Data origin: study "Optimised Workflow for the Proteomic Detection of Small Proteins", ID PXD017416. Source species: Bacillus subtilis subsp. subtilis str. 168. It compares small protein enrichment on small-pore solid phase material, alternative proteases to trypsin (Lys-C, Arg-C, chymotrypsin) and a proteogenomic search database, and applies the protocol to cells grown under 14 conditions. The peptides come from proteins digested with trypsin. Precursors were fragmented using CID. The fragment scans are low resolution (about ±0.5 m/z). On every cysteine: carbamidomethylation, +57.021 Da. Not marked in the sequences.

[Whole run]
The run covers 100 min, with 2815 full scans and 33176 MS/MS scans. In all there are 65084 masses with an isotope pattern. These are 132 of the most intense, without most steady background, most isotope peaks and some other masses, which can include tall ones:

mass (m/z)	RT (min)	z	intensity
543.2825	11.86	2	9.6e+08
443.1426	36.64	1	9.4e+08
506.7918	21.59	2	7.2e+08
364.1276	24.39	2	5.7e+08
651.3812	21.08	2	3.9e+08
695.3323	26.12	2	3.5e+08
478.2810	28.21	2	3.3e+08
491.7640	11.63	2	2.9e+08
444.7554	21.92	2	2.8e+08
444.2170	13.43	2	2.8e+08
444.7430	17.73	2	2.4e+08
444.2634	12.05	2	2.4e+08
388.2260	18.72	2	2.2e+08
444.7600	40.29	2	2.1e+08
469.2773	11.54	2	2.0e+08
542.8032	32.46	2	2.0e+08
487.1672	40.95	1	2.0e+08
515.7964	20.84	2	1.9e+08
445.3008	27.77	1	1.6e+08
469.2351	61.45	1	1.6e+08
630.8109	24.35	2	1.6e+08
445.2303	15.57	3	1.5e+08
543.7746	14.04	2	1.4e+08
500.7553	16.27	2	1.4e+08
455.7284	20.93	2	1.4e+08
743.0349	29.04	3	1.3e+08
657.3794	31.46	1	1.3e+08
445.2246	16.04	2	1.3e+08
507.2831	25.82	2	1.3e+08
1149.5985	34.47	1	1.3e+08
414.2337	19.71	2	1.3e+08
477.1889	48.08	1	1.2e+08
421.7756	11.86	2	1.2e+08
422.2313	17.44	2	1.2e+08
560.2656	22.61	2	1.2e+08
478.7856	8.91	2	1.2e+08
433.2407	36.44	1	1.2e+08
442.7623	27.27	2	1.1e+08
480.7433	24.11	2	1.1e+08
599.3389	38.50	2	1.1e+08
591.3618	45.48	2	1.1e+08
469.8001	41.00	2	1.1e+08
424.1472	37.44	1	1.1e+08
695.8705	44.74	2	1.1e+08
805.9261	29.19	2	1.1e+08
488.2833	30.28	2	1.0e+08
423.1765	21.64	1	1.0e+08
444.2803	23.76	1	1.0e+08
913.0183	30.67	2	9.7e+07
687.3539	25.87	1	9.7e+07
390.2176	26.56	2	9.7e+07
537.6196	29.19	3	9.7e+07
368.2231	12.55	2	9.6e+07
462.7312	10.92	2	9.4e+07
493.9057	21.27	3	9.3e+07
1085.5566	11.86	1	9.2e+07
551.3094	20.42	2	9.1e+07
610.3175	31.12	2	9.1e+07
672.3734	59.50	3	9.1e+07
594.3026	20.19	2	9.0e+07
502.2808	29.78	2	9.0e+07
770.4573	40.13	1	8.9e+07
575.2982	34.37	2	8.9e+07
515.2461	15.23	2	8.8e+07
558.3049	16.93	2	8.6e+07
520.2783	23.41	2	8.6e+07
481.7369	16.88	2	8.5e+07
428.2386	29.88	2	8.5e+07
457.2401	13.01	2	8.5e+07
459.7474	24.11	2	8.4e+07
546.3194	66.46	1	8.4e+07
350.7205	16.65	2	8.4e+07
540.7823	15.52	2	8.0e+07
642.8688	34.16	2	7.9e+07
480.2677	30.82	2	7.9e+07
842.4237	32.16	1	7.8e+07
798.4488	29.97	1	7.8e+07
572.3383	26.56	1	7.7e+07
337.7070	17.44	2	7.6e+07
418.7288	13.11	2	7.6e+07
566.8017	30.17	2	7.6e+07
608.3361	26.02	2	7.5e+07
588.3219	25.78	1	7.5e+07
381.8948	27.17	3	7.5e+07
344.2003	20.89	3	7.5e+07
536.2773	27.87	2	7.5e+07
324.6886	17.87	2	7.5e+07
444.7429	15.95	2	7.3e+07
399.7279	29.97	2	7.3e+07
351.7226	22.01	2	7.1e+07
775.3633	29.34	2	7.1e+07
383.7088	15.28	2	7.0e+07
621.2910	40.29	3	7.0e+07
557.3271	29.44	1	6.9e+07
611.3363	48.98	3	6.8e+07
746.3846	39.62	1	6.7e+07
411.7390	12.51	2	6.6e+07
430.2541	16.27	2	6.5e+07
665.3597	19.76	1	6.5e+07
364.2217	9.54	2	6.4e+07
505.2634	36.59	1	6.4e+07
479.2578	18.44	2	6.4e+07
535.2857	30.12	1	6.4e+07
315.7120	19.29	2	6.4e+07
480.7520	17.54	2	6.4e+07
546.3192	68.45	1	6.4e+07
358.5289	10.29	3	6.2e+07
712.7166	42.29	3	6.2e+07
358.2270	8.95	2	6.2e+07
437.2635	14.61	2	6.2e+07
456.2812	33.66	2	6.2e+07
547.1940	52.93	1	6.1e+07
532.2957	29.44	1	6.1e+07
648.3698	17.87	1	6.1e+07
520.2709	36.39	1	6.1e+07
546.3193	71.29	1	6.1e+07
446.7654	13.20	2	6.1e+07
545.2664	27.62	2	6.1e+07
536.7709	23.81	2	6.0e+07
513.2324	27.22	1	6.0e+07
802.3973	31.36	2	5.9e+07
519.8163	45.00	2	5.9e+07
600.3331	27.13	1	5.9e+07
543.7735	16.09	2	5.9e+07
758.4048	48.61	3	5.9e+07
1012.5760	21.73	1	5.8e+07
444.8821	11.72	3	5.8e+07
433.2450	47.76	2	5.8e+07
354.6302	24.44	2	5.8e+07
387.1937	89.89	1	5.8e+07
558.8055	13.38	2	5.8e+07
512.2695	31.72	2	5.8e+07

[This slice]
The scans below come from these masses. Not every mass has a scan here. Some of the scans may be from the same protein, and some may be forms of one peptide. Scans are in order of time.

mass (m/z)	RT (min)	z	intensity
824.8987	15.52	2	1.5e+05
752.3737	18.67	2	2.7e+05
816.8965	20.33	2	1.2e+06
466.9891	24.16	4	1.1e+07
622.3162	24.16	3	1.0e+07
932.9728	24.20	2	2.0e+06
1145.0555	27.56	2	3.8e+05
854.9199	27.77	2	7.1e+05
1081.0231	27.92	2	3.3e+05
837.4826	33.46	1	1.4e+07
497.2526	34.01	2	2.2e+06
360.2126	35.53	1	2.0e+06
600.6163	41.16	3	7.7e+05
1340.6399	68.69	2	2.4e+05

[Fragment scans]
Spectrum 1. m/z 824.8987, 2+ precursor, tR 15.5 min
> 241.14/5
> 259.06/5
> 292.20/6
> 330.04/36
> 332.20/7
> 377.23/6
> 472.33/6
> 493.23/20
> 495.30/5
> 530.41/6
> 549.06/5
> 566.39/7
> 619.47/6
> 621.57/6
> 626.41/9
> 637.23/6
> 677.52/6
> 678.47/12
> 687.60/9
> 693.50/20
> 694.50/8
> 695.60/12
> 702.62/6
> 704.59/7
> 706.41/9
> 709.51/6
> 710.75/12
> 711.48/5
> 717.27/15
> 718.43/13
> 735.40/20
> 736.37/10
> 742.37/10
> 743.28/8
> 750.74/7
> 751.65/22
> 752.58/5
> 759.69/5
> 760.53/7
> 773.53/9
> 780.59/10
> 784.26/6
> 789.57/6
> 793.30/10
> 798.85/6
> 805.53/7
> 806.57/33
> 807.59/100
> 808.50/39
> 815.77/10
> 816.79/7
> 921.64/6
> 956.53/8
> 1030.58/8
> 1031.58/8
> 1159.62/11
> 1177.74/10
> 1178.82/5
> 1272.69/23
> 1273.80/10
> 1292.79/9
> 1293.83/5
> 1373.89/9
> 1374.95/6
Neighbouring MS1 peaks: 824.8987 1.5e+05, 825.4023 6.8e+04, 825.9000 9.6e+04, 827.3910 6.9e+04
What each peak is: 259.06 [y2-NH3] | 377.23 [y3] | 472.33 [y4-H2O] | 619.47 [y5] | 626.41 [b5] | 687.60 [b12 2+] | 695.60 [y12-H2O 2+] | 704.59 [y12 2+] | 751.65 [b13 2+] | 773.53 [b6] | 805.53 [y7] | 815.77 [precursor-H2O 2+] | 1030.58 [b9] | 1159.62 [b10] | 1272.69 [b11] | 1273.80 [b11 M+1] | 1373.89 [b12] | 1374.95 [b12 M+1]
Best match: LQQKQM[+15.9949]AGEEITQE (very high, 99%)

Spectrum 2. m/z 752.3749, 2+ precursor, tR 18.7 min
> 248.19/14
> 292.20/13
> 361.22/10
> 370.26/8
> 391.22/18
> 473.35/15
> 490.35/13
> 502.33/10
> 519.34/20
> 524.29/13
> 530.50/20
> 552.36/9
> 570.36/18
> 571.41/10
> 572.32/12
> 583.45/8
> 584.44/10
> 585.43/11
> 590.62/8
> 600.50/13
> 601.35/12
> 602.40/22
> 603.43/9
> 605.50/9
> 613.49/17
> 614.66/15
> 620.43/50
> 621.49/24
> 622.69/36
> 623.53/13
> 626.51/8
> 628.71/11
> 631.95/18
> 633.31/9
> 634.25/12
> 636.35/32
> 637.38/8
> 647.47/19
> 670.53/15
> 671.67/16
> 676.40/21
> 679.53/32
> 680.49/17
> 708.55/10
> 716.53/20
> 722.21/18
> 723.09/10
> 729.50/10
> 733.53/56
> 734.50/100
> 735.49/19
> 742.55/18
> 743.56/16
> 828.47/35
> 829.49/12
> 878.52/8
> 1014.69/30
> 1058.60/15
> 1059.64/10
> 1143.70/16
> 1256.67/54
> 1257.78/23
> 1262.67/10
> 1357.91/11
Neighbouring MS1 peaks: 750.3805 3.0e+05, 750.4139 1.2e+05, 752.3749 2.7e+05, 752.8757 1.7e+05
Relative to scan 1, the neutral mass is about 145.05 Da lighter. Recurring here: that scan's b5. Shifted by that mass, divided by the ion's charge: scan 1's b10 to 1014.69 (b9 here), b13 2+ to 679.53 (b12 2+ here), y12 2+ to 631.95 (y11 2+ here).
What each peak is: 248.19 [y2] | 361.22 [y3] | 370.26 [b3] | 473.35 [y4-NH3] | 490.35 [y4] | 602.40 [y5-NH3] | 603.43 [y5-NH3 M+1] | 626.51 [b5] | 631.95 [y11 2+] | 676.40 [y6] | 679.53 [b12 2+] | 828.47 [b7] | 829.49 [b7 M+1] | 878.52 [y8] | 1014.69 [b9] | 1143.70 [b10] | 1256.67 [b11] | 1257.78 [b11 M+1] | 1262.67 [y11] | 1357.91 [b12]
Best match: LQQKQMAGEEITQ (very high, 99%)

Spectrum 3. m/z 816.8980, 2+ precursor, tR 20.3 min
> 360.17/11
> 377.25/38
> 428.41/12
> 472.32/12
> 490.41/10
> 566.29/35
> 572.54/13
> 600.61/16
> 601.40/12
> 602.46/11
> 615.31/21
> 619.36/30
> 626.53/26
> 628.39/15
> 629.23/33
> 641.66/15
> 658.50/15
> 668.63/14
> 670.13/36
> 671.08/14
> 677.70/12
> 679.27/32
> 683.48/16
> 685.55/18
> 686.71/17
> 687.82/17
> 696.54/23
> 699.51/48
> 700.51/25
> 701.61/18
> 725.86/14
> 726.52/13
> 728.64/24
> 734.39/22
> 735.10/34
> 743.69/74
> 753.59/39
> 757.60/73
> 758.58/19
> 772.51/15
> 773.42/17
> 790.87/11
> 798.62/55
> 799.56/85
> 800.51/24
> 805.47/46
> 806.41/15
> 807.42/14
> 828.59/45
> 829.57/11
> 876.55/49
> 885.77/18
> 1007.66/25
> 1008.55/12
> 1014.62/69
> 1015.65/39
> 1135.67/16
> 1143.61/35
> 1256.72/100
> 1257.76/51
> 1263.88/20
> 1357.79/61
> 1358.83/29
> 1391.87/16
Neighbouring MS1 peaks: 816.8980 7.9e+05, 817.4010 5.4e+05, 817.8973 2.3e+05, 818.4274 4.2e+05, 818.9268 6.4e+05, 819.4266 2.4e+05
Against scan 1, this peptide measures about 16.00 Da lighter. Shared peaks include scan 1's b5, y3, y5 and y7. Shifted by that mass: that scan's b6 to 757.60, b9 to 1014.62, b10 to 1143.61, b11 to 1256.72, b12 to 1357.79.
What each peak is: 360.17 [y3-NH3] | 377.25 [y3] | 472.32 [y4-H2O] | 490.41 [y4] | 572.54 [b10 2+] | 619.36 [y5] | 626.53 [b5] | 696.54 [y12 2+] | 743.69 [b13 2+] | 757.60 [b6] | 758.58 [b6 M+1] | 805.47 [y7] | 806.41 [y7 M+1] | 828.59 [b7] | 829.57 [b7 M+1] | 876.55 [y8] | 1007.66 [y9] | 1008.55 [y9 M+1] | 1014.62 [b9] | 1015.65 [b9 M+1] | 1135.67 [y10] | 1143.61 [b10] | 1256.72 [b11] | 1257.76 [b11 M+1] | 1357.79 [b12] | 1358.83 [b12 M+1] | 1391.87 [y12]
Best match: LQQKQMAGEEITQE (very high, 99%)

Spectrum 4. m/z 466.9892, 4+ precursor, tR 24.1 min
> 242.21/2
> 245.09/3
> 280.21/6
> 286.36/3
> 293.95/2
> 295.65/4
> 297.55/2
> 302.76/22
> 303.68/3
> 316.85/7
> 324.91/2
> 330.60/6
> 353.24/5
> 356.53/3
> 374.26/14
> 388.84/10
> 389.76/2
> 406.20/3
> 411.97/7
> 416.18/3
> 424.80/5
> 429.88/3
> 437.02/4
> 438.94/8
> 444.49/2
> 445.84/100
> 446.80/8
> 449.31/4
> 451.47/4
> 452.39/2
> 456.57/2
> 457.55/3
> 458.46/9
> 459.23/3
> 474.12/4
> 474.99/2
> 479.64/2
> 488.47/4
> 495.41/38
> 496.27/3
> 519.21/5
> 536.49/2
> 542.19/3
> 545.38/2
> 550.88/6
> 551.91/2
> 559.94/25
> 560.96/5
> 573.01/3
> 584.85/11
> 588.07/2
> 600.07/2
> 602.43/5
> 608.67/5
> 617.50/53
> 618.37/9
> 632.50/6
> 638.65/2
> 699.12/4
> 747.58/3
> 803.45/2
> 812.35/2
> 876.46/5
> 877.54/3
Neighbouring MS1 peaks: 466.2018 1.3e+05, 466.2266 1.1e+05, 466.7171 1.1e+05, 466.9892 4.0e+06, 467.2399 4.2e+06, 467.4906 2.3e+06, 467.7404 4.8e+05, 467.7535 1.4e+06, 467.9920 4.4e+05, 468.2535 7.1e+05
What each peak is: 242.21 [b2] | 374.26 [y3] | 388.84 [y7 2+] | 445.84 [y8 2+] | 495.41 [y9 2+] | 559.94 [y10 2+] | 584.85 [y15 3+] | 617.50 [y11 2+] | 632.50 [b5]
Best match: LKNLYDEVNADESAKR (very high, 99%)

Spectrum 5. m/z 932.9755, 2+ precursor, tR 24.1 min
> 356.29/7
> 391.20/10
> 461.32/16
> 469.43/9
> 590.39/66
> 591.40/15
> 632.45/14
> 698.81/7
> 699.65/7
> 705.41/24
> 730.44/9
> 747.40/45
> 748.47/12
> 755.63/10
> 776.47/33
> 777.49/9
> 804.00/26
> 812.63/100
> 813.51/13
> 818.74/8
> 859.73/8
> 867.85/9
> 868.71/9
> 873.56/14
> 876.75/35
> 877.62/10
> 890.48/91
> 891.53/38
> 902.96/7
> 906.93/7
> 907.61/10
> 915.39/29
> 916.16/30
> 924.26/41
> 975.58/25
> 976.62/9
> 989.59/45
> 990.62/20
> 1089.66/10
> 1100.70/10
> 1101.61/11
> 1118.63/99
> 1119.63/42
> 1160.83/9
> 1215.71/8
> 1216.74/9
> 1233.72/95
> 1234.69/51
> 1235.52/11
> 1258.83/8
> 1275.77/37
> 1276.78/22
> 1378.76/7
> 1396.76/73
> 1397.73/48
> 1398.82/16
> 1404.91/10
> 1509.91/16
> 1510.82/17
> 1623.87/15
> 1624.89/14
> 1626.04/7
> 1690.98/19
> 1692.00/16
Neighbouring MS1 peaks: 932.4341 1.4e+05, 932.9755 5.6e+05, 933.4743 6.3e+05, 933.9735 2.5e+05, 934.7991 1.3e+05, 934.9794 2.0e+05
What each peak is: 461.32 [y4] | 469.43 [b4] | 590.39 [y5] | 591.40 [y5 M+1] | 632.45 [b5] | 698.81 [y12 2+] | 705.41 [y6] | 730.44 [b6-NH3] | 747.40 [b6] | 748.47 [b6 M+1] | 755.63 [y13 2+] | 776.47 [y7] | 777.49 [y7 M+1] | 812.63 [y14 2+] | 873.56 [y8-NH3] | 876.75 [y15 2+] | 890.48 [y8] | 891.53 [y8 M+1] | 924.26 [precursor-H2O 2+] | 975.58 [b8] | 976.62 [b8 M+1] | 989.59 [y9] | 990.62 [y9 M+1] | 1089.66 [b9] | 1100.70 [y10-H2O] | 1101.61 [y10-NH3] | 1118.63 [y10] | 1119.63 [y10 M+1] | 1215.71 [y11-H2O] | 1233.72 [y11] | 1234.69 [y11 M+1] | 1275.77 [b11] | 1276.78 [b11 M+1] | 1378.76 [y12-H2O] | 1396.76 [y12] | 1397.73 [y12 M+1] | 1509.91 [y13] | 1510.82 [y13 M+1] | 1623.87 [y14] | 1624.89 [y14 M+1] | 1690.98 [b15] | 1692.00 [b15 M+1]
Best match: LKNLYDEVNADESAKR (very high, 99%)

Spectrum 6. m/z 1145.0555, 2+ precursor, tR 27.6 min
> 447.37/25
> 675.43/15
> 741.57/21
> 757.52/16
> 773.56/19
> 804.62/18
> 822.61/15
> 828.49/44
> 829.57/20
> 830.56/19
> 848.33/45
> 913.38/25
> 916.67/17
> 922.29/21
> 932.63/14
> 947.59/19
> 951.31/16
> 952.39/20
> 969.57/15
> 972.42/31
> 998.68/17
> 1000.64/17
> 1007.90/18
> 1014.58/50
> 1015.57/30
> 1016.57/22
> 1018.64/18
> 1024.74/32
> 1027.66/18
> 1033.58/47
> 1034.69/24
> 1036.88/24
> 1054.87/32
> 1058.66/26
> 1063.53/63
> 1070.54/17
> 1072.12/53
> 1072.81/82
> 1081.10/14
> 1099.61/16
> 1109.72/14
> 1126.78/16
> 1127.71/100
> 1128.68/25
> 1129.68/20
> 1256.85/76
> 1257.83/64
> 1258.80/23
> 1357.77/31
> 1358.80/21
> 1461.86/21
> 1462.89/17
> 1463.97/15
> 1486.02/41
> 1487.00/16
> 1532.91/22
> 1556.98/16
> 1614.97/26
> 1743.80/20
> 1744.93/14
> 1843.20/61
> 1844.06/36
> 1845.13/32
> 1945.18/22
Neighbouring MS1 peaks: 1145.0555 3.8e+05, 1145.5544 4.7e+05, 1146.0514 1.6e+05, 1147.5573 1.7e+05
Relative to scan 3, this peptide measures about 656.31 Da heavier. Recurring here: scan 3's b6, b7, b9, b11 and b12. Shifted by that mass, divided by the ion's charge: that scan's b13 2+ to 1072.12 (b19 2+ here), y3 to 1033.58 (y9 here), y7 to 1461.86 (y13 here), y8 to 1532.91 (y14 here), y12 2+ to 1024.74 (y18 2+ here).
What each peak is: 447.37 [y4] | 675.43 [y6] | 757.52 [b6] | 804.62 [y7] | 828.49 [b7] | 829.57 [b7 M+1] | 922.29 [b16 2+] | 932.63 [y8] | 1014.58 [b9] | 1015.57 [b9 M+1] | 1024.74 [y18 2+] | 1033.58 [y9] | 1034.69 [y9 M+1] | 1036.88 [b18 2+] | 1072.12 [b19 2+] | 1126.78 [b10-NH3] | 1256.85 [b11] | 1257.83 [b11 M+1] | 1357.77 [b12] | 1358.80 [b12 M+1] | 1461.86 [y13] | 1462.89 [y13 M+1] | 1486.02 [b13] | 1487.00 [b13 M+1] | 1532.91 [y14] | 1614.97 [b14] | 1743.80 [b15] | 1744.93 [b15 M+1] | 1843.20 [b16] | 1844.06 [b16 M+1]
Best match: LQQKQMAGEEITQEEVTQAQ (very high, 99%)

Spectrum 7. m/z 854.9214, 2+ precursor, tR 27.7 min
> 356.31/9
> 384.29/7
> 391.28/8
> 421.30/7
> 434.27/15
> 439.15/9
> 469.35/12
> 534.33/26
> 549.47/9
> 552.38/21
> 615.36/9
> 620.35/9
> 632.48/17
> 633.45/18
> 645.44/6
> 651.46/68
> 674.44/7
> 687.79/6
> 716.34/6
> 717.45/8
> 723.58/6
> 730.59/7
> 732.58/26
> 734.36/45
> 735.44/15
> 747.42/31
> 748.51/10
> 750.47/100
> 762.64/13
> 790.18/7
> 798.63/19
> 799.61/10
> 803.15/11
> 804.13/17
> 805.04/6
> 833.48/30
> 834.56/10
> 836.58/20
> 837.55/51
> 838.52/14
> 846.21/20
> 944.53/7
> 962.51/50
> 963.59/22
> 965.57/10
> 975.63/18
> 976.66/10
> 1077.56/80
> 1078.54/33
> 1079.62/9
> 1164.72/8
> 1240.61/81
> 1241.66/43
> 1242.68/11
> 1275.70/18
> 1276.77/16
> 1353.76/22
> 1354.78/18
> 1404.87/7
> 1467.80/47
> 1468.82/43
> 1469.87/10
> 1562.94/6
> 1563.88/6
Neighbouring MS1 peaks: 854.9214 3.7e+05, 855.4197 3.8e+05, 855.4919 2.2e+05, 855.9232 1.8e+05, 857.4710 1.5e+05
Against scan 5, the neutral mass is about 156.11 Da lighter. Shared peaks include scan 5's b4, b5, b6, b8 and b11. Moved by the same mass: that scan's y5 to 434.27 (y4 here), y6 to 549.47 (y5 here), y7 to 620.35 (y6 here), y8 to 734.36 (y7 here), y9 to 833.48 (y8 here).
What each peak is: 356.31 [b3] | 434.27 [y4] | 469.35 [b4] | 549.47 [y5] | 615.36 [b5-NH3] | 620.35 [y6] | 632.48 [b5] | 716.34 [y7-H2O] | 717.45 [y7-NH3] | 730.59 [b6-NH3] | 734.36 [y7] | 735.44 [y7 M+1] | 747.42 [b6] | 748.51 [b6 M+1] | 798.63 [y14 2+] | 833.48 [y8] | 834.56 [y8 M+1] | 846.21 [precursor-H2O 2+] | 944.53 [y9-H2O] | 962.51 [y9] | 963.59 [y9 M+1] | 975.63 [b8] | 976.66 [b8 M+1] | 1077.56 [y10] | 1078.54 [y10 M+1] | 1240.61 [y11] | 1241.66 [y11 M+1] | 1275.70 [b11] | 1276.77 [b11 M+1] | 1353.76 [y12] | 1354.78 [y12 M+1] | 1404.87 [b12] | 1467.80 [y13] | 1468.82 [y13 M+1] | 1562.94 [b14] | 1563.88 [b14 M+1]
Best match: LKNLYDEVNADESAK (very high, 99%)

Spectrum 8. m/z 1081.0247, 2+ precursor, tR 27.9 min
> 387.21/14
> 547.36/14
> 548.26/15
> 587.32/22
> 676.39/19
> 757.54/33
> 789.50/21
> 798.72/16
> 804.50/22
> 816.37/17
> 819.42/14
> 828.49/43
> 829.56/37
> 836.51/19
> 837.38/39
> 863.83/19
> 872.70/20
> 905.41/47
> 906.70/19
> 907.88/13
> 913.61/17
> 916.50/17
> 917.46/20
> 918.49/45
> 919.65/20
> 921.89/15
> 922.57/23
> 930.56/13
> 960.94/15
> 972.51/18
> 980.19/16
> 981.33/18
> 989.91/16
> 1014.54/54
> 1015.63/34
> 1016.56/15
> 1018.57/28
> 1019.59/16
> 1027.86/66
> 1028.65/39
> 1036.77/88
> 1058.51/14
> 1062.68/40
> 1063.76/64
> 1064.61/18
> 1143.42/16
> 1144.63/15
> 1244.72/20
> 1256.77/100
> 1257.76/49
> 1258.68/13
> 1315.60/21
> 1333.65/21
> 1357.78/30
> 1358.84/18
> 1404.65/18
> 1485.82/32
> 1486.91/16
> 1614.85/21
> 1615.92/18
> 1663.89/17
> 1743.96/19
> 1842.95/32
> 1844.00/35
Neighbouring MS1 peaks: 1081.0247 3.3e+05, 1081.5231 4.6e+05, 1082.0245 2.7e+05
Relative to scan 6, the neutral mass is about 128.06 Da lighter. The peaks in common include scan 6's b9, b11, b12, b13, b14, b15, b16 and b18 2+. Moved by the same mass: scan 6's y6 to 547.36 (y5 here), y7 to 676.39 (y6 here), y8 to 804.50 (y7 here), y9 to 905.41 (y8 here), y13 to 1333.65 (y12 here).
What each peak is: 547.36 [y5] | 676.39 [y6] | 757.54 [b6] | 804.50 [y7] | 828.49 [b7] | 872.70 [b15 2+] | 905.41 [y8] | 972.51 [b17 2+] | 1014.54 [b9] | 1015.63 [b9 M+1] | 1018.57 [y9] | 1019.59 [y9 M+1] | 1036.77 [b18 2+] | 1256.77 [b11] | 1257.76 [b11 M+1] | 1315.60 [y12-H2O] | 1333.65 [y12] | 1357.78 [b12] | 1358.84 [b12 M+1] | 1404.65 [y13] | 1485.82 [b13] | 1486.91 [b13 M+1] | 1614.85 [b14] | 1615.92 [b14 M+1] | 1663.89 [y15] | 1743.96 [b15] | 1842.95 [b16] | 1844.00 [b16 M+1]
Best match: LQQKQMAGEEITQEEVTQA (very high, 99%)

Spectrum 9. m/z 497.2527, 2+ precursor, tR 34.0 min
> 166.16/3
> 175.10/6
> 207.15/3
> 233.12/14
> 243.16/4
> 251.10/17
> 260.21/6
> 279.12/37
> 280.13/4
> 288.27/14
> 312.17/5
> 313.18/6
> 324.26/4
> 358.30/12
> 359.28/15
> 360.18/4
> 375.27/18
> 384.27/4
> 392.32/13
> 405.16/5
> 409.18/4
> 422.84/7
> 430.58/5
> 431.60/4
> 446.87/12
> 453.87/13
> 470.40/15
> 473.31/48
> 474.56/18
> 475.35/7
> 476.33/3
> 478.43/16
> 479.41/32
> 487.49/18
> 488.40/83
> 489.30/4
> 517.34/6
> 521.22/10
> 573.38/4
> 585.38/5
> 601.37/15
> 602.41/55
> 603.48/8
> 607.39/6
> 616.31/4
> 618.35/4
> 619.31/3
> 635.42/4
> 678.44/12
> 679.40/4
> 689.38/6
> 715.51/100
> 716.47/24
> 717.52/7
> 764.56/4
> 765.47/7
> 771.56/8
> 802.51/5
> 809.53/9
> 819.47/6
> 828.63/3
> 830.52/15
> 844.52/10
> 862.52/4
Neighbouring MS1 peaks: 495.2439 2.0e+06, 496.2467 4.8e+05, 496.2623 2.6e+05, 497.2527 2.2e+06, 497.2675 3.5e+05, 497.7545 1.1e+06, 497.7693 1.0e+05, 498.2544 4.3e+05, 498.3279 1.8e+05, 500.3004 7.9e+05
What each peak is: 175.10 [y1] | 251.10 [a2] | 279.12 [b2] | 288.27 [y2] | 358.30 [y6 2+] | 359.28 [y3] | 360.18 [y3 M+1] | 392.32 [b3] | 473.31 [y4] | 488.40 [precursor-H2O 2+] | 521.22 [b4] | 585.38 [y5-NH3] | 602.41 [y5] | 603.48 [y5 M+1] | 618.35 [b5-NH3] | 635.42 [b5] | 689.38 [b6-NH3] | 715.51 [y6] | 716.47 [y6 M+1] | 802.51 [b7-NH3] | 819.47 [b7] | 830.52 [y7]
Best match: YDLENALR (very high, 99%)

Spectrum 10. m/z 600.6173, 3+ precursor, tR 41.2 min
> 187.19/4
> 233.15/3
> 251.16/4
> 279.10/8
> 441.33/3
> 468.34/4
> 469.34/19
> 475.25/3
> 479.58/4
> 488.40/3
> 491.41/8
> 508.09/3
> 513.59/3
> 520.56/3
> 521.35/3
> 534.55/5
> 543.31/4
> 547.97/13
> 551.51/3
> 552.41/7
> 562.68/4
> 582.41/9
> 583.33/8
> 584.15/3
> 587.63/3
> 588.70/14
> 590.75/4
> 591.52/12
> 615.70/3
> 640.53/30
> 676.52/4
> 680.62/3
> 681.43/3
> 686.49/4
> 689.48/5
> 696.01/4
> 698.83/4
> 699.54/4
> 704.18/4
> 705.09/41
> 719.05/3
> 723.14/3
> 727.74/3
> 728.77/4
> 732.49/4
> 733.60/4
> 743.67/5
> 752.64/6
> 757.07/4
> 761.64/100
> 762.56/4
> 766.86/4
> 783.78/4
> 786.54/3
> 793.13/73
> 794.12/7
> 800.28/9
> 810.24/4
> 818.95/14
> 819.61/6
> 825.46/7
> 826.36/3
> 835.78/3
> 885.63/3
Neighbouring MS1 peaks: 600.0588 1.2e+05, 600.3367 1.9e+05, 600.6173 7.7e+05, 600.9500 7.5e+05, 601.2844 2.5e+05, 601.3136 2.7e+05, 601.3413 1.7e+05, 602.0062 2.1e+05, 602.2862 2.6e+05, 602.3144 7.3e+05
Relative to scan 9, the neutral mass is about 806.34 Da heavier. The peaks in common include scan 9's b2 and b4. Moved by the same mass, divided by the ion's charge: scan 9's y6 2+ to 761.64 (y13 2+ here).
What each peak is: 251.16 [a2] | 279.10 [b2] | 491.41 [y8 2+] | 521.35 [b4] | 547.97 [y9 2+] | 552.41 [y4] | 640.53 [y11 2+] | 705.09 [y12 2+] | 761.64 [y13 2+] | 818.95 [y14 2+] | 825.46 [y7] | 826.36 [y7 M+1]
Best match: YDLENALRGSEEFTR (very high, 99%)

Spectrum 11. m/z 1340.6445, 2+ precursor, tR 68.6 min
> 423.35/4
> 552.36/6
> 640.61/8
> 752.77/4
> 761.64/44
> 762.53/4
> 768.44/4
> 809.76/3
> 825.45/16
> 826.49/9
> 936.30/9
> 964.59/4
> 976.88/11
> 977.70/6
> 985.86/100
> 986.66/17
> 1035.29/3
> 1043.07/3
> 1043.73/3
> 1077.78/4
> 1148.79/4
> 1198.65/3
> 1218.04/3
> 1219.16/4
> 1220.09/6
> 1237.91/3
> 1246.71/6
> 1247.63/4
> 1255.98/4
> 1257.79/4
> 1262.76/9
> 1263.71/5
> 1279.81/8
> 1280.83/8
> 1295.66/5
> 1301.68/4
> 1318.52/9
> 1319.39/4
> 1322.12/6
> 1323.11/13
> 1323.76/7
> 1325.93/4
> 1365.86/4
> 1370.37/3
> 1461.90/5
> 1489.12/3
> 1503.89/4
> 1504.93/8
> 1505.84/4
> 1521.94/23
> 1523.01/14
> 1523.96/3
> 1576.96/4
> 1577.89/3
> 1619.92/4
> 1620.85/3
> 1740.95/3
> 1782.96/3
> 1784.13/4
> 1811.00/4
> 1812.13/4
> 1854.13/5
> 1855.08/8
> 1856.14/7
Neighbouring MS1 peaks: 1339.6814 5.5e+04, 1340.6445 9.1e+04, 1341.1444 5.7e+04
What each peak is: 423.35 [y3] | 552.36 [y4] | 640.61 [y11 2+] | 761.64 [y13 2+] | 768.44 [y6] | 825.45 [y7] | 826.49 [y7 M+1] | 936.30 [y16 2+] | 964.59 [y8-NH3] | 976.88 [y17-H2O 2+] | 985.86 [y17 2+] | 1148.79 [y10-NH3] | 1262.76 [y11-NH3] | 1263.71 [y11-NH3 M+1] | 1279.81 [y11] | 1280.83 [y11 M+1] | 1503.89 [y13-H2O] | 1504.93 [y13-NH3] | 1505.84 [y13-NH3 M+1] | 1521.94 [y13] | 1523.01 [y13 M+1] | 1619.92 [y14-NH3] | 1620.85 [y14-NH3 M+1] | 1782.96 [y15-NH3] | 1784.13 [y15-NH3 M+1] | 1855.08 [b16] | 1856.14 [b16 M+1]
Best match: AVNFYDVAYDLENALRGSEEFTR as its M+1 isotope (moderate, 70%) or AVNFYDVAYDLEN[+0.9840]ALRGSEEFTR (very low, 15%)
Deamidation and a 13C precursor both add about 1 Da.

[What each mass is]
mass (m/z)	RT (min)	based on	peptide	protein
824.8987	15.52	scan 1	LQQKQM[+15.9949]AGEEITQE	yheA
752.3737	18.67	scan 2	LQQKQMAGEEITQ	yheA
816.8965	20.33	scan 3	LQQKQMAGEEITQE	yheA
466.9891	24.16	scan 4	LKNLYDEVNADESAKR	yheA
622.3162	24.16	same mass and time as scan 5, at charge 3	LKNLYDEVNADESAKR	yheA
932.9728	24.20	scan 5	LKNLYDEVNADESAKR	yheA
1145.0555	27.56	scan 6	LQQKQMAGEEITQEEVTQAQ	yheA
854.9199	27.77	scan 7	LKNLYDEVNADESAK	yheA
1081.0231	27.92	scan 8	LQQKQMAGEEITQEEVTQA	yheA
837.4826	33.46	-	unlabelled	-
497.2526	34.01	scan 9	YDLENALR	yheA
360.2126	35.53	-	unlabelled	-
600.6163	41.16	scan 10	YDLENALRGSEEFTR	yheA
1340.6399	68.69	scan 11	AVNFYDVAYDLENALRGSEEFTR as its M+1 isotope (uncertain)	yheA

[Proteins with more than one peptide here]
- Scans 1, 2, 3, 4, 5, 6, 7, 8, 9, 10 and 11: 9 peptides of UPF0342 protein YheA (yheA, O07542). These scans cover residues 2-40 and 52-71 of its 117 residues.